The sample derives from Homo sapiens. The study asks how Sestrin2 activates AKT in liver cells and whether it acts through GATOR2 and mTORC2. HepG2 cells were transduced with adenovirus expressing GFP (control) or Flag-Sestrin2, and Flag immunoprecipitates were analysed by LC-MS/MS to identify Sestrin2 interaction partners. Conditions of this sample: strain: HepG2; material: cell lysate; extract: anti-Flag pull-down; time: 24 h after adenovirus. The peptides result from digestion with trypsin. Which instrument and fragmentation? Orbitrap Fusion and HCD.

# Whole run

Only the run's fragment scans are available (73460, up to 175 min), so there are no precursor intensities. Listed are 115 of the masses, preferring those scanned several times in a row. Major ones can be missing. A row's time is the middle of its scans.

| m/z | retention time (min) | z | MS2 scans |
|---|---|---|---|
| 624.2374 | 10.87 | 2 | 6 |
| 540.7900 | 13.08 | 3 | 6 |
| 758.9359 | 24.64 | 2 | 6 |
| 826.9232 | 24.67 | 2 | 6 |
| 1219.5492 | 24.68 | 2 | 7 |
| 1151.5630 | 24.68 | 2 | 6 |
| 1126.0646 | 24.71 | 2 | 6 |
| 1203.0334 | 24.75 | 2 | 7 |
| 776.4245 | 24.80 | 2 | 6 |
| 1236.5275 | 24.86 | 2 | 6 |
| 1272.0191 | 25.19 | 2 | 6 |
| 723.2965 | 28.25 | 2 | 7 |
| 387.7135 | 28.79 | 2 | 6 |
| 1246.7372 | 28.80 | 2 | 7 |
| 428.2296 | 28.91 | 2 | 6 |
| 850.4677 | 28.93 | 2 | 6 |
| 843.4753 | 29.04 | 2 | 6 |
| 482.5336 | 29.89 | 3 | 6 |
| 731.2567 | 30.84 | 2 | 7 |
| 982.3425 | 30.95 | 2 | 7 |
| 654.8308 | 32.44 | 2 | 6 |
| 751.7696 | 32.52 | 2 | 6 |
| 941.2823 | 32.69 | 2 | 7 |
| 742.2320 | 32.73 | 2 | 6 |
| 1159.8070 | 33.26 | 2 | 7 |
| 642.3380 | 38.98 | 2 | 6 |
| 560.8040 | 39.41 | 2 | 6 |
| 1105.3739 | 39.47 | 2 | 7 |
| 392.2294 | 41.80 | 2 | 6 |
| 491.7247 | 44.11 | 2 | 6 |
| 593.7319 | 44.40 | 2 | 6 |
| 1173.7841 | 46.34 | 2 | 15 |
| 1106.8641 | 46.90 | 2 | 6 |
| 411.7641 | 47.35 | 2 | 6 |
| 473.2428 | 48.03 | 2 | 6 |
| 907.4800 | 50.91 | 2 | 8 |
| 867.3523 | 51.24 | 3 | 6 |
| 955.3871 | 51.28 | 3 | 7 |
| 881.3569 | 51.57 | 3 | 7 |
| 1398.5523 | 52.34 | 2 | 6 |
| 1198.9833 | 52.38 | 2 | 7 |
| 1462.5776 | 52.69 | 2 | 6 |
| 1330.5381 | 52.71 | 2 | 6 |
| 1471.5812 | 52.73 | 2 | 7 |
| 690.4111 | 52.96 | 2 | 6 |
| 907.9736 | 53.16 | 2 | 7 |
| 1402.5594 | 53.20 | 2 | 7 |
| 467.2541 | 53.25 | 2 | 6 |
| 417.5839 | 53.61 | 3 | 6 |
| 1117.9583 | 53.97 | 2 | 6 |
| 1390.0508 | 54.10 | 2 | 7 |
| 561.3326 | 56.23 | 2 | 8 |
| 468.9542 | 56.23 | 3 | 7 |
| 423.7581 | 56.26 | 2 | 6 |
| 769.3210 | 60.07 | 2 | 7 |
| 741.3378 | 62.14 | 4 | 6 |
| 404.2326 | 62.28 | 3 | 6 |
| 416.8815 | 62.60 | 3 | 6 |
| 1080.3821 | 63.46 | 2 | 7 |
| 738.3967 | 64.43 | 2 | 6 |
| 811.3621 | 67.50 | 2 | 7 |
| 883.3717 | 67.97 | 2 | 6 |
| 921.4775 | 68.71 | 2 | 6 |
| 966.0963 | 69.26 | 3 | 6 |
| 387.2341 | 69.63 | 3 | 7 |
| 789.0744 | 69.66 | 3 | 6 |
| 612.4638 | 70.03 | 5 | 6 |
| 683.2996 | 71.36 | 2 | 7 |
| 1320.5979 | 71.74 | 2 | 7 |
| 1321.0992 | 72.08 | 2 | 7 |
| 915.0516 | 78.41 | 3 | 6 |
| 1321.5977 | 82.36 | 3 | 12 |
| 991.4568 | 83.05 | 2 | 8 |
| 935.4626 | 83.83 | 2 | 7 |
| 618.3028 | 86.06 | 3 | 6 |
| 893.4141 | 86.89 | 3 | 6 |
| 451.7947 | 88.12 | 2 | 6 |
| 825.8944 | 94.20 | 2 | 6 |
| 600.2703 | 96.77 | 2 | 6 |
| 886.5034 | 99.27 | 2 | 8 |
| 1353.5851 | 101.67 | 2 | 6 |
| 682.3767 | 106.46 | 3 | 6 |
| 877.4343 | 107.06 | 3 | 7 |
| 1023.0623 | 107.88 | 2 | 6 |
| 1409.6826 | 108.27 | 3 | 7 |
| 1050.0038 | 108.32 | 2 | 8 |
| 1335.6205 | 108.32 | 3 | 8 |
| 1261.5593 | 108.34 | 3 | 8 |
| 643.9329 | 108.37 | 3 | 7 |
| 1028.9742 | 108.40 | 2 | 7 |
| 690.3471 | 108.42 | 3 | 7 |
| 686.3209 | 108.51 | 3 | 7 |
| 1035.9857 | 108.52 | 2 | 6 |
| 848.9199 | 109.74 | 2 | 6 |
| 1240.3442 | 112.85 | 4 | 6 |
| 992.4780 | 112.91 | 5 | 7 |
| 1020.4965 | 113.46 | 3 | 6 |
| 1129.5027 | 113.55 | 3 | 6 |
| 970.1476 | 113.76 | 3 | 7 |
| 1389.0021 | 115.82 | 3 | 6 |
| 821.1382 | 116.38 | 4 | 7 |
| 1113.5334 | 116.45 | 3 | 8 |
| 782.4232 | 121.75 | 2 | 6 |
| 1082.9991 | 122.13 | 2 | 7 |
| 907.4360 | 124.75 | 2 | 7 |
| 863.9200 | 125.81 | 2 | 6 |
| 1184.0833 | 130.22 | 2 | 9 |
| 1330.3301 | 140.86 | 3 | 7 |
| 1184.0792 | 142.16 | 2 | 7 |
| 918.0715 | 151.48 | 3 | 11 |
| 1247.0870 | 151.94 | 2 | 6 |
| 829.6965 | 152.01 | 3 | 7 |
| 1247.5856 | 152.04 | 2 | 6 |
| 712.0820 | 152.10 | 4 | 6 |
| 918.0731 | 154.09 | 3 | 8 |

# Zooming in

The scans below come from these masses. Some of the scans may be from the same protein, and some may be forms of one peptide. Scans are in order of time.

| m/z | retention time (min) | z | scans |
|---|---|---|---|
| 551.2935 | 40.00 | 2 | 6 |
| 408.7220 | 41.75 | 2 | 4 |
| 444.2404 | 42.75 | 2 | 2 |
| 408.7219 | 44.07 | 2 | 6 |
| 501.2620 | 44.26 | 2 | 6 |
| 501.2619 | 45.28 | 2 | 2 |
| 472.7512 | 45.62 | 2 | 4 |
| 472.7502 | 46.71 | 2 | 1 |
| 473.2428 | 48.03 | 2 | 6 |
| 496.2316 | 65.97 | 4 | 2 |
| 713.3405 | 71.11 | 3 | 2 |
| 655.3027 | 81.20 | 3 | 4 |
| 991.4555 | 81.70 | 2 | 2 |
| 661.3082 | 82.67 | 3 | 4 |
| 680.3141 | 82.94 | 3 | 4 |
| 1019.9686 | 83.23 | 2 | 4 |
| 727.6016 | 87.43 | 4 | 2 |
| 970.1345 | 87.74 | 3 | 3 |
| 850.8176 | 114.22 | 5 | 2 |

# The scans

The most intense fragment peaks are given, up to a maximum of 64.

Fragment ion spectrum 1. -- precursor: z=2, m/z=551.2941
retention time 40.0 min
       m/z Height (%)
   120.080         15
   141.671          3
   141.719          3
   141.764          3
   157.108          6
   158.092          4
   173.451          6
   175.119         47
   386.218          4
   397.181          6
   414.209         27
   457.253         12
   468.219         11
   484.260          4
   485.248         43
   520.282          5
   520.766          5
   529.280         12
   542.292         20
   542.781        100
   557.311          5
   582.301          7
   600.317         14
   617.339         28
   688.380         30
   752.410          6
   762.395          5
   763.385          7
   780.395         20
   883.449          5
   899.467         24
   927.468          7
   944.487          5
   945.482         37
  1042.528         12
Shortlist:
1) RGAQ[+0.9840]APPTFR: 0.95
From: Sestrin-2 (SESN2, P58004)
Ion assignments:
175.119 y1
520.282 y4
617.339 y5
688.380 y6
945.482 y9
414.209 b4
485.248 b5
582.301 b6
780.395 b8
927.468 b9
157.108 y1-H2O
158.092 y1-NH3
600.317 y5-NH3
397.181 b4-NH3
468.219 b5-NH3
762.395 b8-H2O
763.385 b8-NH3
386.218 a4
457.253 a5
752.410 a8
899.467 a9
542.292 p-H2O 2+
542.781 p-NH3 2+
120.080 imm. F

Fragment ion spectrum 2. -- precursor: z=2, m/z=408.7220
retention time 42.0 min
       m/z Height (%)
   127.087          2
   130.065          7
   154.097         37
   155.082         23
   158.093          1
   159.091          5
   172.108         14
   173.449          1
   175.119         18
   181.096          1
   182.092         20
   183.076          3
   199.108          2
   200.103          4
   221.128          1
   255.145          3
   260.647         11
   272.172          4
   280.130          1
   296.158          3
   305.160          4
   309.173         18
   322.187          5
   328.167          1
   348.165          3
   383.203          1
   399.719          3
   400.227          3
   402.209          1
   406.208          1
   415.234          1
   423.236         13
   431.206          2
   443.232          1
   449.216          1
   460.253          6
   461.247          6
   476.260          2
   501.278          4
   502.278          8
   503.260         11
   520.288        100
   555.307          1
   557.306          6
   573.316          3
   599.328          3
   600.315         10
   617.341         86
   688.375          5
Compared with scan 1, this peptide measures about 285.14 Da lighter. Recurring here: that scan's y1, y4, y5 and y6. Shifted by that mass: that scan's b5 to 200.103 (b2 here).
Shortlist:
1) QAPPTFR: 0.99
From: Sestrin-2 (SESN2, P58004)
Ion assignments:
175.119 y1
322.187 y2
423.236 y3
520.288 y4
260.647 y4 2+
617.341 y5
309.173 y5 2+
688.375 y6
200.103 b2
158.093 y1-NH3
305.160 y2-NH3
406.208 y3-NH3
502.278 y4-H2O
503.260 y4-NH3
599.328 y5-H2O
600.315 y5-NH3
182.092 b2-H2O
183.076 b2-NH3
280.130 b3-NH3
172.108 a2
399.719 p-H2O 2+
181.096 int PT-H2O
199.108 int PT
296.158 int PPT

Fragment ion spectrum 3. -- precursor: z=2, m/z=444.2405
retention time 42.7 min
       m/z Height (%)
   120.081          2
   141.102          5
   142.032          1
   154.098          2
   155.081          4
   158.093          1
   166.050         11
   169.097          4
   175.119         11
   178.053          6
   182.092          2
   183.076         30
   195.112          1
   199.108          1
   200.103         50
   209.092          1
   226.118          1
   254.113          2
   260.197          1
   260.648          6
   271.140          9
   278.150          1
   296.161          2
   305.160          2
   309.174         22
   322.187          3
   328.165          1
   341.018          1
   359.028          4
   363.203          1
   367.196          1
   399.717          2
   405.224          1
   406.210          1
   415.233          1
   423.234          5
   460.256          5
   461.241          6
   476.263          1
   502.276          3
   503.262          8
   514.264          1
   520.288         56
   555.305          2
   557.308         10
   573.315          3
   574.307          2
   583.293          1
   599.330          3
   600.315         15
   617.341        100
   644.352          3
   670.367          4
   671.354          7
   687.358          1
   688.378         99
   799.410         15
Compared with scan 2, this peptide measures about 71.04 Da heavier. The peaks in common include that scan's y1, y2, y3, y4, y4 2+, y5, y5 2+ and y6. Moved by the same mass: scan 2's b2 to 271.140 (b3 here).
Shortlist:
1) AQAPPTFR: 0.99
From: Sestrin-2 (SESN2, P58004)
Ion assignments:
175.119 y1
322.187 y2
423.234 y3
520.288 y4
260.648 y4 2+
617.341 y5
309.174 y5 2+
688.378 y6
200.103 b2
271.140 b3
158.093 y1-NH3
305.160 y2-NH3
405.224 y3-H2O
406.210 y3-NH3
502.276 y4-H2O
503.262 y4-NH3
599.330 y5-H2O
600.315 y5-NH3
670.367 y6-H2O
671.354 y6-NH3
799.410 y7-NH3
399.717 y7-H2O 2+
182.092 b2-H2O
183.076 b2-NH3
254.113 b3-NH3
141.102 int AP-CO
169.097 int AP
195.112 int PP
199.108 int PT
278.150 int PPT-H2O
296.161 int PPT
367.196 int APPT
120.081 imm. F

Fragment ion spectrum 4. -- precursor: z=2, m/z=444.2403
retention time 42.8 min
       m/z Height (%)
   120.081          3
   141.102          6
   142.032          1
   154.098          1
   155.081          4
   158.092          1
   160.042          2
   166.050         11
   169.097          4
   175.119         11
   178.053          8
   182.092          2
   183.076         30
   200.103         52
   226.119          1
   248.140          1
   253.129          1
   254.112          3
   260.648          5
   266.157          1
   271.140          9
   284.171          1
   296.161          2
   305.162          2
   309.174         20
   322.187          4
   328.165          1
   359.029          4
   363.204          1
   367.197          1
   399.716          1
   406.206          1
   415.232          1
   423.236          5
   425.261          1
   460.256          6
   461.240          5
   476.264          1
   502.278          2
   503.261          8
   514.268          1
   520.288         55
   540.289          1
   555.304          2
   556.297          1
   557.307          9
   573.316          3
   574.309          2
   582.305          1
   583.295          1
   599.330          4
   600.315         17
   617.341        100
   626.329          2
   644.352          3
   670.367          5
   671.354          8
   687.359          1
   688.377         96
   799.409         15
The same precursor as scan 3 and at about the same time. The peaks in common include scan 3's y1, y2, y3, y4, y4 2+, y5, y5 2+ and y6.
Shortlist:
1) AQAPPTFR: 0.99
From: Sestrin-2 (SESN2, P58004)
Ion assignments:
175.119 y1
322.187 y2
423.236 y3
520.288 y4
260.648 y4 2+
617.341 y5
309.174 y5 2+
688.377 y6
200.103 b2
271.140 b3
158.092 y1-NH3
305.162 y2-NH3
406.206 y3-NH3
502.278 y4-H2O
503.261 y4-NH3
599.330 y5-H2O
600.315 y5-NH3
670.367 y6-H2O
671.354 y6-NH3
799.409 y7-NH3
399.716 y7-H2O 2+
182.092 b2-H2O
183.076 b2-NH3
253.129 b3-H2O
254.112 b3-NH3
141.102 int AP-CO
169.097 int AP
296.161 int PPT
367.197 int APPT
120.081 imm. F

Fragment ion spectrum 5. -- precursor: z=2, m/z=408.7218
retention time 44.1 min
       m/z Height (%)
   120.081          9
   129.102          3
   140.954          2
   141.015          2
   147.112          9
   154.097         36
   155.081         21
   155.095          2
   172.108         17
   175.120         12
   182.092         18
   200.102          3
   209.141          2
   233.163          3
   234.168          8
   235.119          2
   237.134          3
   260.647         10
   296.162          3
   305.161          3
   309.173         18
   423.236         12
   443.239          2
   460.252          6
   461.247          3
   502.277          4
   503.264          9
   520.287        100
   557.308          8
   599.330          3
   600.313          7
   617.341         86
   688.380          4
Same precursor as scan 2, but 2 min later. Recurring here: that scan's b2, y1, y3, y4, y4 2+, y5, y5 2+ and y6.
Shortlist:
1) QAPPTFR: 0.99
From: Sestrin-2 (SESN2, P58004)
Ion assignments:
175.120 y1
423.236 y3
520.287 y4
260.647 y4 2+
617.341 y5
309.173 y5 2+
688.380 y6
200.102 b2
305.161 y2-NH3
502.277 y4-H2O
503.264 y4-NH3
599.330 y5-H2O
600.313 y5-NH3
182.092 b2-H2O
172.108 a2
296.162 int PPT
120.081 imm. F

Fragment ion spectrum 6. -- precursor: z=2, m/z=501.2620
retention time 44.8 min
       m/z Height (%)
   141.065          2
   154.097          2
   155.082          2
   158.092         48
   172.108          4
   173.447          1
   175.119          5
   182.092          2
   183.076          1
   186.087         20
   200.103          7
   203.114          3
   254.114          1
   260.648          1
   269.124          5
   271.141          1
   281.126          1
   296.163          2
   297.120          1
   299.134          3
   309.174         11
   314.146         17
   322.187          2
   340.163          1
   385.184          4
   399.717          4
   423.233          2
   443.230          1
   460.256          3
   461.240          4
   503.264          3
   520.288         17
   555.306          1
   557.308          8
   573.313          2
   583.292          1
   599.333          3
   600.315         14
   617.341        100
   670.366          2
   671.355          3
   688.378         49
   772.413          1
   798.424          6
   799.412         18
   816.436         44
Compared with scan 3, this peptide measures about 114.04 Da heavier. The peaks in common include that scan's y1, y2, y3, y4, y4 2+, y5, y5 2+ and y6. Shifted by that mass: scan 3's b2 to 314.146 (b3 here), b3 to 385.184 (b4 here).
Shortlist:
1) [+57.0215]-GAQAPPTFR: 0.70
From: Sestrin-2 (SESN2, P58004), if the peptide is right
Ion assignments:
175.119 y1
322.187 y2
423.233 y3
520.288 y4
260.648 y4 2+
617.341 y5
309.174 y5 2+
688.378 y6
816.436 y7
186.087 b2
314.146 b3
385.184 b4
503.264 y4-NH3
599.333 y5-H2O
600.315 y5-NH3
670.366 y6-H2O
671.355 y6-NH3
798.424 y7-H2O
799.412 y7-NH3
399.717 y7-H2O 2+
297.120 b3-NH3
158.092 a2
172.108 int AQ-CO
200.103 int AQ
271.141 int AQA
443.230 int PPTF

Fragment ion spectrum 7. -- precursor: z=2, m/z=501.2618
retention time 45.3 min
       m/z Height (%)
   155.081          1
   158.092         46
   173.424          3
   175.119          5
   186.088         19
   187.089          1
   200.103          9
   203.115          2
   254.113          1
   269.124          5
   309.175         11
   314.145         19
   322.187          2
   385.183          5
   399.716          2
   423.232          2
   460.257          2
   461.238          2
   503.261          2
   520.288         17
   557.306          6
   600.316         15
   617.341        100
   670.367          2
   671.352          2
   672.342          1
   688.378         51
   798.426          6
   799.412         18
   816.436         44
Relative to scan 3, the neutral mass is about 114.04 Da heavier. Recurring here: that scan's y1, y2, y3, y4, y5, y5 2+ and y6. Moved by the same mass: that scan's b2 to 314.145 (b3 here), b3 to 385.183 (b4 here).
Shortlist:
1) [+57.0215]-GAQAPPTFR: 0.75
From: Sestrin-2 (SESN2, P58004), if the peptide is right
Ion assignments:
175.119 y1
322.187 y2
423.232 y3
520.288 y4
617.341 y5
309.175 y5 2+
688.378 y6
816.436 y7
186.088 b2
314.145 b3
385.183 b4
503.261 y4-NH3
600.316 y5-NH3
670.367 y6-H2O
671.352 y6-NH3
798.426 y7-H2O
799.412 y7-NH3
399.716 y7-H2O 2+
158.092 a2
200.103 int AQ
187.089 b2 isotope

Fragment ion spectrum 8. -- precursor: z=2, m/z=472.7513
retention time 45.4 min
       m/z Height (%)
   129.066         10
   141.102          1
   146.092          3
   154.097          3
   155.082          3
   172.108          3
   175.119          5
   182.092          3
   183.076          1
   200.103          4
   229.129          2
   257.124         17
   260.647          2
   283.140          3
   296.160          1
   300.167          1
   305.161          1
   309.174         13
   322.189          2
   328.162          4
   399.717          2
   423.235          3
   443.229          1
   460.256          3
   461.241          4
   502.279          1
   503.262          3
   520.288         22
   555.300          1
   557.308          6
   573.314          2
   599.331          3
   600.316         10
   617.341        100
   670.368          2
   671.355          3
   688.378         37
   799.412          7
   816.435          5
Compared with scan 3, the neutral mass is about 57.02 Da heavier. The peaks in common include that scan's y1, y2, y3, y4, y4 2+, y5, y5 2+ and y6. Moved by the same mass: scan 3's b2 to 257.124 (b3 here), b3 to 328.162 (b4 here).
Shortlist:
1) GAQAPPTFR: 0.99
From: Sestrin-2 (SESN2, P58004)
Ion assignments:
175.119 y1
322.189 y2
423.235 y3
520.288 y4
260.647 y4 2+
617.341 y5
309.174 y5 2+
688.378 y6
816.435 y7
129.066 b2
257.124 b3
328.162 b4
305.161 y2-NH3
502.279 y4-H2O
503.262 y4-NH3
599.331 y5-H2O
600.316 y5-NH3
300.167 y5-H2O 2+
670.368 y6-H2O
671.355 y6-NH3
799.412 y7-NH3
399.717 y7-H2O 2+
229.129 a3
172.108 int AQ-CO
200.103 int AQ
296.160 int PPT
443.229 int PPTF

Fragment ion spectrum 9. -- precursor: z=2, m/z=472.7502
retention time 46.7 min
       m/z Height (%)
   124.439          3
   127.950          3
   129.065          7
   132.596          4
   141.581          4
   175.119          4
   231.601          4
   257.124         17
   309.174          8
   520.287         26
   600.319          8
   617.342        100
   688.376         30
Same precursor as scan 8. The peaks in common include scan 8's b2, b3, y1, y4, y5, y5 2+ and y6.
Shortlist:
1) GAQAPPTFR: 0.99
From: Sestrin-2 (SESN2, P58004)
Ion assignments:
175.119 y1
520.287 y4
617.342 y5
309.174 y5 2+
688.376 y6
129.065 b2
257.124 b3
600.319 y5-NH3

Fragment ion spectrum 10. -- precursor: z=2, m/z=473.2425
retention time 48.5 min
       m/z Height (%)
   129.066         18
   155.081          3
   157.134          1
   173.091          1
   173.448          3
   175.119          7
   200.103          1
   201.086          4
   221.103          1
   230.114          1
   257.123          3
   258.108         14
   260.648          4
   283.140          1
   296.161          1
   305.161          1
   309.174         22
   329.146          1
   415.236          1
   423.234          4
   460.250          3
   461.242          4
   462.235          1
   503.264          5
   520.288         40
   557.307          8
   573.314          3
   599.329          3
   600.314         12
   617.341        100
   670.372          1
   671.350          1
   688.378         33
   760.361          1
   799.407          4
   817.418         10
Compared with scan 8, the neutral mass is about 0.98 Da heavier. Recurring here: that scan's b2, y1, y3, y4, y4 2+, y5, y5 2+ and y6. Shifted by that mass: scan 8's b3 to 258.108, b4 to 329.146, y7 to 817.418.
Shortlist:
1) GAQ[+0.9840]APPTFR: 0.99
From: Sestrin-2 (SESN2, P58004)
Ion assignments:
175.119 y1
423.234 y3
520.288 y4
260.648 y4 2+
617.341 y5
309.174 y5 2+
688.378 y6
817.418 y7
129.066 b2
258.108 b3
329.146 b4
305.161 y2-NH3
503.264 y4-NH3
599.329 y5-H2O
600.314 y5-NH3
670.372 y6-H2O
671.350 y6-NH3
799.407 y7-H2O
230.114 a3
173.091 int AQ[+0.9840]-CO
201.086 int AQ[+0.9840]
296.161 int PPT

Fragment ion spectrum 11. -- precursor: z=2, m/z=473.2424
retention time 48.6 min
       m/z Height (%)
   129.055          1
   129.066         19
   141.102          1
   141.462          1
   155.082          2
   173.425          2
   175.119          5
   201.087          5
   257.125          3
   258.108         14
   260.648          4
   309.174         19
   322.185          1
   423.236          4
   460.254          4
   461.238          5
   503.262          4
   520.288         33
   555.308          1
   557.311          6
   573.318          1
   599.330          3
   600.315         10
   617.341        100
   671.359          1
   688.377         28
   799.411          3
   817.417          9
The same precursor as scan 10 and at about the same time. Shared peaks include scan 10's y1, y3, y4, y4 2+, y5, y5 2+, y6 and y7.
Shortlist:
1) GAQ[+0.9840]APPTFR: 0.99
From: Sestrin-2 (SESN2, P58004)
Ion assignments:
175.119 y1
322.185 y2
423.236 y3
520.288 y4
260.648 y4 2+
617.341 y5
309.174 y5 2+
688.377 y6
817.417 y7
129.066 b2
258.108 b3
503.262 y4-NH3
599.330 y5-H2O
600.315 y5-NH3
799.411 y7-H2O
201.087 int AQ[+0.9840]

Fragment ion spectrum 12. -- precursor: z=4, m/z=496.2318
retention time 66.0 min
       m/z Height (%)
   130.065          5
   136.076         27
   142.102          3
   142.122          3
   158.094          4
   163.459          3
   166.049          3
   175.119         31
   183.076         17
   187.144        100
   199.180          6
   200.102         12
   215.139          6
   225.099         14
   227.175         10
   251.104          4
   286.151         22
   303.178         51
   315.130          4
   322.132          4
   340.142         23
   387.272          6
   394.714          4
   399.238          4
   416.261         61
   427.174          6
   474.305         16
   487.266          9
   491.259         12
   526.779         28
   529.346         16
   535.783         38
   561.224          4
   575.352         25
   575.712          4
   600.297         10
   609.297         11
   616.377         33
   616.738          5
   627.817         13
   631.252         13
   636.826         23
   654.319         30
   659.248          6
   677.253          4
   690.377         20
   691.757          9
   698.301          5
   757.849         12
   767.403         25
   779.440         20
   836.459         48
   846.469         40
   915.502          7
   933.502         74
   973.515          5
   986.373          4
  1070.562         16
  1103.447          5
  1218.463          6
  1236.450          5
Shortlist:
1) AQDYTWEDHGYSLIQR: 0.99
From: Sestrin-2 (SESN2, P58004)
Ion assignments:
175.119 y1
303.178 y2
416.261 y3
529.346 y4
616.377 y5
779.440 y6
836.459 y7
973.515 y8
487.266 y8 2+
609.297 y10 2+
200.102 b2
315.130 b3
158.094 y1-NH3
286.151 y2-NH3
399.238 y3-NH3
600.297 y10-H2O 2+
183.076 b2-NH3
561.224 b5-H2O
136.076 imm. Y

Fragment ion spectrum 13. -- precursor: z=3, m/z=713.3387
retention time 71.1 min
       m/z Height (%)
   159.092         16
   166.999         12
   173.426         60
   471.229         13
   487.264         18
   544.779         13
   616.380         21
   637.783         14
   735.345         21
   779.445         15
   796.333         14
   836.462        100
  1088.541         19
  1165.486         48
Relative to scan 12, this peptide measures about 156.10 Da heavier. Recurring here: scan 12's y5, y6, y7 and y8 2+. Moved by the same mass: scan 12's b3 to 471.229 (b4 here).
Shortlist:
1) RAQDYTWEDHGYSLIQR: 0.90
From: Sestrin-2 (SESN2, P58004)
Ion assignments:
616.380 y5
779.445 y6
836.462 y7
487.264 y8 2+
1088.541 y9
544.779 y9 2+
471.229 b4
735.345 b6
1165.486 b9
796.333 b13-H2O 2+
159.092 imm. W

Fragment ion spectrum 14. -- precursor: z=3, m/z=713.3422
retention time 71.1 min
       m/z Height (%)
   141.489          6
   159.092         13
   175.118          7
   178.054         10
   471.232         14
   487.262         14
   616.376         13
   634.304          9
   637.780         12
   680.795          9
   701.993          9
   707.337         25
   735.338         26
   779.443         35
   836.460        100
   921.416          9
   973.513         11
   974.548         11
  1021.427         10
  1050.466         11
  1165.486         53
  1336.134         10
The same precursor as scan 13 and at about the same time. Shared peaks include that scan's b4, b6, b9, y5, y6, y7 and y8 2+.
Shortlist:
1) RAQDYTWEDHGYSLIQR: 0.99
From: Sestrin-2 (SESN2, P58004)
Ion assignments:
175.118 y1
616.376 y5
779.443 y6
836.460 y7
973.513 y8
487.262 y8 2+
471.232 b4
735.338 b6
921.416 b7
1050.466 b8
1165.486 b9
707.337 p-H2O 3+
159.092 imm. W

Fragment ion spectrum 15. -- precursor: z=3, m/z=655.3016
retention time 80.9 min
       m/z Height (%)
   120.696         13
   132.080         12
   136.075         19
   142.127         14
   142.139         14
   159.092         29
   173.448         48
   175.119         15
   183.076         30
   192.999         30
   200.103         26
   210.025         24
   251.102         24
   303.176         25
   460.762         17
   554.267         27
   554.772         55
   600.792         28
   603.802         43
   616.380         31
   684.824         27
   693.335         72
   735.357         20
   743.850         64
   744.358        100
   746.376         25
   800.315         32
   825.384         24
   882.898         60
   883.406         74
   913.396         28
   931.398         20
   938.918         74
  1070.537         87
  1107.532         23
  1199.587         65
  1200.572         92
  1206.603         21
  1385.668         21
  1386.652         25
Against scan 12, this peptide measures about 18.02 Da lighter. Shared peaks include that scan's b2, y1, y2 and y5.
Shortlist:
1) AQDYTWED[-18.0106]HGYSLIQR: 0.80
From: Sestrin-2 (SESN2, P58004), if the peptide is right
Ion assignments:
175.119 y1
303.176 y2
616.380 y5
1070.537 y9
1199.587 y10
1385.668 y11
693.335 y11 2+
743.850 y12 2+
825.384 y13 2+
882.898 y14 2+
200.103 b2
684.824 y11-NH3 2+
735.357 y12-NH3 2+
183.076 b2-NH3
251.102 int YS
136.075 imm. Y
159.092 imm. W
744.358 y12 2+ isotope
883.406 y14 2+ isotope

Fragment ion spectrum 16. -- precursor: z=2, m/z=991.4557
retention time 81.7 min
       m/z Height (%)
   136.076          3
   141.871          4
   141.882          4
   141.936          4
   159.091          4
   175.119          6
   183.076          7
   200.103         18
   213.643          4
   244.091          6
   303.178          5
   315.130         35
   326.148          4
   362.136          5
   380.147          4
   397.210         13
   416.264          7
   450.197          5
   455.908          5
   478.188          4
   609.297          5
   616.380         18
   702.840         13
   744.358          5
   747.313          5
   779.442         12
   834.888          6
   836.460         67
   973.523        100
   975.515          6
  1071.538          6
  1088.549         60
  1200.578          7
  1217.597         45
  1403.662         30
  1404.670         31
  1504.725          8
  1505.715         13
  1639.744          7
The same neutral mass as scan 12, in a different charge state, but 16 min later. Recurring here: that scan's y1, y2, y3, y5, y6, y7, y8 and y10 2+.
Shortlist:
1) AQDYTWEDHGYSLIQR: 0.99
From: Sestrin-2 (SESN2, P58004)
Ion assignments:
175.119 y1
303.178 y2
416.264 y3
616.380 y5
779.442 y6
836.460 y7
973.523 y8
1088.549 y9
1217.597 y10
609.297 y10 2+
1403.662 y11
1504.725 y12
200.103 b2
315.130 b3
478.188 b4
1071.538 y9-NH3
1200.578 y10-NH3
744.358 y12-NH3 2+
183.076 b2-NH3
747.313 b6-H2O
450.197 a4
244.091 int QD
362.136 int DYT-H2O
380.147 int DYT
136.076 imm. Y
159.091 imm. W
1404.670 y11 isotope

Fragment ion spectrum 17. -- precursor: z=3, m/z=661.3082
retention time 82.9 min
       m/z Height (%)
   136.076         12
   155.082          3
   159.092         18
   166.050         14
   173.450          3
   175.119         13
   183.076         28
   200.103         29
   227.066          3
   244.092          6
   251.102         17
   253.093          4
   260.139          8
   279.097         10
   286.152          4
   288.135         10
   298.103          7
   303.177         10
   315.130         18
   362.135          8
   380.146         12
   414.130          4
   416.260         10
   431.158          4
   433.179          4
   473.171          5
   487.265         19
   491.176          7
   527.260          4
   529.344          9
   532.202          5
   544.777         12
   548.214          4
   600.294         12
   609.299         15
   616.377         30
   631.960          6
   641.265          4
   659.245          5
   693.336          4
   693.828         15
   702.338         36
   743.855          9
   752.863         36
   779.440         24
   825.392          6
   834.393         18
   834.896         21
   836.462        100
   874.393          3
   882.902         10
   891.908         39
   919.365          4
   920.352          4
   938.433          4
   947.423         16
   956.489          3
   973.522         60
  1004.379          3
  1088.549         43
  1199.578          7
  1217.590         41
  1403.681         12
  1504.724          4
The same neutral mass as scan 12, at another charge, but 17 min later. Recurring here: scan 12's y3, y4, y5, y6, y7, y8, y8 2+ and y10 2+.
Shortlist:
1) AQDYTWEDHGYSLIQR: 0.99
From: Sestrin-2 (SESN2, P58004)
Ion assignments:
175.119 y1
303.177 y2
416.260 y3
529.344 y4
616.377 y5
779.440 y6
836.462 y7
973.522 y8
487.265 y8 2+
1088.549 y9
544.777 y9 2+
1217.590 y10
609.299 y10 2+
1403.681 y11
702.338 y11 2+
1504.724 y12
752.863 y12 2+
834.393 y13 2+
891.908 y14 2+
200.103 b2
315.130 b3
286.152 y2-NH3
956.489 y8-NH3
1199.578 y10-H2O
600.294 y10-H2O 2+
693.336 y11-H2O 2+
693.828 y11-NH3 2+
743.855 y12-H2O 2+
825.392 y13-H2O 2+
882.902 y14-H2O 2+
947.423 y15-NH3 2+
183.076 b2-NH3
298.103 b3-NH3
244.092 int QD
251.102 int YS
253.093 int DH
260.139 int TW-CO
279.097 int DY
288.135 int TW
362.135 int DYT-H2O
380.146 int DYT
431.158 int WED
532.202 int TWED
136.076 imm. Y
159.092 imm. W
834.896 y13 2+ isotope

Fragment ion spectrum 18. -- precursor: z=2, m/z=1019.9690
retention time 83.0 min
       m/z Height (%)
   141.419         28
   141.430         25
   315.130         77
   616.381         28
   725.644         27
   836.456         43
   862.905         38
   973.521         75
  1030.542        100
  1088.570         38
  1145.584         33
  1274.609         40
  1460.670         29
Shortlist:
1) AQDYTWEDH[+57.0215]GYSLIQR: 0.35
From: Sestrin-2 (SESN2, P58004), if the peptide is right
Ion assignments:
616.381 y5
836.456 y7
1030.542 y8
1145.584 y9
1274.609 y10
1460.670 y11
862.905 y13 2+
315.130 b3

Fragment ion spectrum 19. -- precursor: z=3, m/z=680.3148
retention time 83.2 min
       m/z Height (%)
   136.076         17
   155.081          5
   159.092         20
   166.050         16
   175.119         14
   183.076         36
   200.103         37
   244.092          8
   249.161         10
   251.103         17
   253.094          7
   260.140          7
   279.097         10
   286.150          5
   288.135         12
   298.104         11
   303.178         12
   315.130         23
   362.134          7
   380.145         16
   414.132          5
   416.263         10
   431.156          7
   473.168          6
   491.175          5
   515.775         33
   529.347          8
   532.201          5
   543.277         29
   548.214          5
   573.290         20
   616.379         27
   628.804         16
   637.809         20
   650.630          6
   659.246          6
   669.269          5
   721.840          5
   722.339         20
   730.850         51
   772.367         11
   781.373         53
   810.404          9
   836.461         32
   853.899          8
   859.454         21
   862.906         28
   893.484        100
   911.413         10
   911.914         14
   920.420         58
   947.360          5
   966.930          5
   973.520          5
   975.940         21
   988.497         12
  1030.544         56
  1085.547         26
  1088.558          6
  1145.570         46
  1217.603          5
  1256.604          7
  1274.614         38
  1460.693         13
Shortlist:
1) AQDYTWEDH[+57.0215]GYSLIQR: 0.25
From: Sestrin-2 (SESN2, P58004), if the peptide is right
Ion assignments:
175.119 y1
303.178 y2
416.263 y3
529.347 y4
616.379 y5
836.461 y7
1030.544 y8
515.775 y8 2+
1145.570 y9
573.290 y9 2+
1274.614 y10
637.809 y10 2+
1460.693 y11
730.850 y11 2+
781.373 y12 2+
862.906 y13 2+
920.420 y14 2+
200.103 b2
315.130 b3
286.150 y2-NH3
1256.604 y10-H2O
628.804 y10-H2O 2+
721.840 y11-H2O 2+
722.339 y11-NH3 2+
772.367 y12-H2O 2+
853.899 y13-H2O 2+
911.413 y14-H2O 2+
911.914 y14-NH3 2+
975.940 y15-NH3 2+
183.076 b2-NH3
298.104 b3-NH3
244.092 int QD
251.103 int YS
260.140 int TW-CO
279.097 int DY
288.135 int TW
362.134 int DYT-H2O
380.145 int DYT
431.156 int WED
532.201 int TWED
136.076 imm. Y
159.092 imm. W

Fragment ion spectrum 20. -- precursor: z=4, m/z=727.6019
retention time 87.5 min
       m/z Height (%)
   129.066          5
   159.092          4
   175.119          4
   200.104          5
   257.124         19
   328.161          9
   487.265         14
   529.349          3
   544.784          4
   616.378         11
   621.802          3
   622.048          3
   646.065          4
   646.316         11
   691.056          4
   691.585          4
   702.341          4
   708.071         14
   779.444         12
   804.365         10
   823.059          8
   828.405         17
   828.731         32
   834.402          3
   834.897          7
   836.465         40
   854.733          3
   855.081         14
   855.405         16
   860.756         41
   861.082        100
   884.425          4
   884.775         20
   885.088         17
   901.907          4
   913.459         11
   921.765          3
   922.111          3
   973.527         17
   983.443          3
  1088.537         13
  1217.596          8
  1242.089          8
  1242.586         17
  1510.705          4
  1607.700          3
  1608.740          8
Compared with scan 14, the neutral mass is about 769.37 Da heavier. Shared peaks include scan 14's y1, y5, y6, y7, y8 and y8 2+.
Shortlist:
1) GAQAPPTFRAQDYTWEDHGYSLIQR: 0.99
From: Sestrin-2 (SESN2, P58004)
Ion assignments:
175.119 y1
529.349 y4
616.378 y5
779.444 y6
836.465 y7
973.527 y8
487.265 y8 2+
1088.537 y9
544.784 y9 2+
1217.596 y10
834.402 y13 2+
1242.089 y20 2+
828.405 y20 3+
860.756 y21 3+
884.425 y22 3+
129.066 b2
257.124 b3
328.161 b4
702.341 b13 2+
901.907 b16-NH3 2+
200.104 int AQ
159.092 imm. W
1242.586 y20 2+ isotope

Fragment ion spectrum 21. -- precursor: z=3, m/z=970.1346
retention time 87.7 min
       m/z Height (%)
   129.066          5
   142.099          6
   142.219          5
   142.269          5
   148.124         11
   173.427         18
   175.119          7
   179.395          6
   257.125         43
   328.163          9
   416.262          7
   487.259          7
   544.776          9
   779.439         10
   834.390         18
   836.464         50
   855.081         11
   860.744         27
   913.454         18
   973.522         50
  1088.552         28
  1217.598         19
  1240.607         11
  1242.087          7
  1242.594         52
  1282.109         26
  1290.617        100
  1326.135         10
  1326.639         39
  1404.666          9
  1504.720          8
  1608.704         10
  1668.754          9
Shortlist:
1) GAQAPPTFRAQDYTWEDHGYSLIQR isolated at M+1: 0.99
From: Sestrin-2 (SESN2, P58004)
Ion assignments:
175.119 y1
416.262 y3
779.439 y6
836.464 y7
973.522 y8
1088.552 y9
544.776 y9 2+
1217.598 y10
834.390 y13 2+
1242.087 y20 2+
1290.617 y21 2+
1326.135 y22 2+
129.066 b2
257.125 b3
328.163 b4
1240.607 b12
1504.720 b14
1282.109 y21-NH3 2+
1242.594 y20 2+ isotope
1326.639 y22 2+ isotope

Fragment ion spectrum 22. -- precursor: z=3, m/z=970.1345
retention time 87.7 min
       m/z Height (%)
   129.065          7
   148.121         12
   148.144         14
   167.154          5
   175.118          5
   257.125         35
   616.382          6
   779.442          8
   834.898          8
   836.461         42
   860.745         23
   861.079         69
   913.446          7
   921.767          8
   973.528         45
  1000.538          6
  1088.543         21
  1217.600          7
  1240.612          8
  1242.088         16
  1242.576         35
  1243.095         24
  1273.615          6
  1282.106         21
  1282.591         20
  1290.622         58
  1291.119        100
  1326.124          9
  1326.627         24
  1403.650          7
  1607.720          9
Shortlist:
1) GAQAPPTFRAQDYTWEDHGYSLIQR isolated at M+1: 0.99
From: Sestrin-2 (SESN2, P58004)
Ion assignments:
175.118 y1
616.382 y5
779.442 y6
836.461 y7
973.528 y8
1088.543 y9
1217.600 y10
1242.088 y20 2+
1290.622 y21 2+
1326.124 y22 2+
129.065 b2
257.125 b3
1240.612 b12
1403.650 b13
1282.106 y21-NH3 2+
1291.119 y21 2+ isotope
1326.627 y22 2+ isotope

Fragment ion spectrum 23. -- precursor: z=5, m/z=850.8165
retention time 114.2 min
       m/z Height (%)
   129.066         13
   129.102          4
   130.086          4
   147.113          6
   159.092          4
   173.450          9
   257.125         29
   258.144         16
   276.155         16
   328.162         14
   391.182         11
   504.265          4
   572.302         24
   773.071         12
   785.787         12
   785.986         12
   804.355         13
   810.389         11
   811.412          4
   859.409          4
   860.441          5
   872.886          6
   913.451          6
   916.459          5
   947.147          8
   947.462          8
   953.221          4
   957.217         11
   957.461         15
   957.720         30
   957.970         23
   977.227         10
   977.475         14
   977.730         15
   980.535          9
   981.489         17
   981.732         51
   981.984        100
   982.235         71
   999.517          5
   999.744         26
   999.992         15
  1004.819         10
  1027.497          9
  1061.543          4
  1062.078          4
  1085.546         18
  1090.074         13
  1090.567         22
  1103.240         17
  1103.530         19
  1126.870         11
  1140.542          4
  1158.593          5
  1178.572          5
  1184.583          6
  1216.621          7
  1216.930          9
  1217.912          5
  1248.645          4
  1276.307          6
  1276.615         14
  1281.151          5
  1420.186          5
Against scan 20, this peptide measures about 1342.67 Da heavier. Recurring here: scan 20's b2, b3 and b4. Moved by the same mass, divided by the ion's charge: scan 20's y8 2+ to 1158.593 (y20 2+ here).
Shortlist:
1) GAQAPPTFRAQDYTWEDHGYSLIQRLYPEGGQLLDEK: 0.90
From: Sestrin-2 (SESN2, P58004)
Ion assignments:
147.113 y1
276.155 y2
391.182 y3
504.265 y4
1085.546 y10
1090.074 y19 2+
1158.593 y20 2+
129.066 b2
257.125 b3
328.162 b4
129.102 y1-H2O
130.086 y1-NH3
258.144 y2-H2O
159.092 imm. W
1090.567 y19 2+ isotope

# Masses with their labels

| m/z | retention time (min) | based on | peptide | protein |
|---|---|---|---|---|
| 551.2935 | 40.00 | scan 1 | RGAQ[+0.9840]APPTFR | SESN2 |
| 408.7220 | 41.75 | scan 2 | QAPPTFR | SESN2 |
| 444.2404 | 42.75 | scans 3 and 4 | AQAPPTFR | SESN2 |
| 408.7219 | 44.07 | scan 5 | QAPPTFR | SESN2 |
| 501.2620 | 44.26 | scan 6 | [+57.0215]-GAQAPPTFR (uncertain) | SESN2, if the peptide is right |
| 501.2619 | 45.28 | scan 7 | [+57.0215]-GAQAPPTFR (uncertain) | SESN2, if the peptide is right |
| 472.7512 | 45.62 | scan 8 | GAQAPPTFR | SESN2 |
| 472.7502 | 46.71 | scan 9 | GAQAPPTFR | SESN2 |
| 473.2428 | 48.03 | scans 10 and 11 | GAQ[+0.9840]APPTFR | SESN2 |
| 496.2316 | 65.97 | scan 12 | AQDYTWEDHGYSLIQR | SESN2 |
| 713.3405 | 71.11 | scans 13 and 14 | RAQDYTWEDHGYSLIQR | SESN2 |
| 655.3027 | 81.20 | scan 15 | AQDYTWED[-18.0106]HGYSLIQR (uncertain) | SESN2, if the peptide is right |
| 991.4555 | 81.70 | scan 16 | AQDYTWEDHGYSLIQR | SESN2 |
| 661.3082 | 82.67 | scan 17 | AQDYTWEDHGYSLIQR | SESN2 |
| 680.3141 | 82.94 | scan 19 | AQDYTWEDH[+57.0215]GYSLIQR (only a guess) | SESN2, if the peptide is right |
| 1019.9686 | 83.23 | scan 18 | AQDYTWEDH[+57.0215]GYSLIQR (only a guess) | SESN2, if the peptide is right |
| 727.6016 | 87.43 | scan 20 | GAQAPPTFRAQDYTWEDHGYSLIQR | SESN2 |
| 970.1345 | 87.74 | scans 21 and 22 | GAQAPPTFRAQDYTWEDHGYSLIQR isolated at M+1 | SESN2 |
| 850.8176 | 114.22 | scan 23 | GAQAPPTFRAQDYTWEDHGYSLIQRLYPEGGQLLDEK | SESN2 |

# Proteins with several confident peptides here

- Scans 1, 2, 3, 4, 5, 8, 9, 10, 11, 12, 13, 14, 16, 17, 20, 21, 22 and 23: 8 peptides of Sestrin-2 (SESN2, P58004). These scans cover residues 329-366 of its 480 residues. Scans 6, 7, 15, 18 and 19 may belong here too.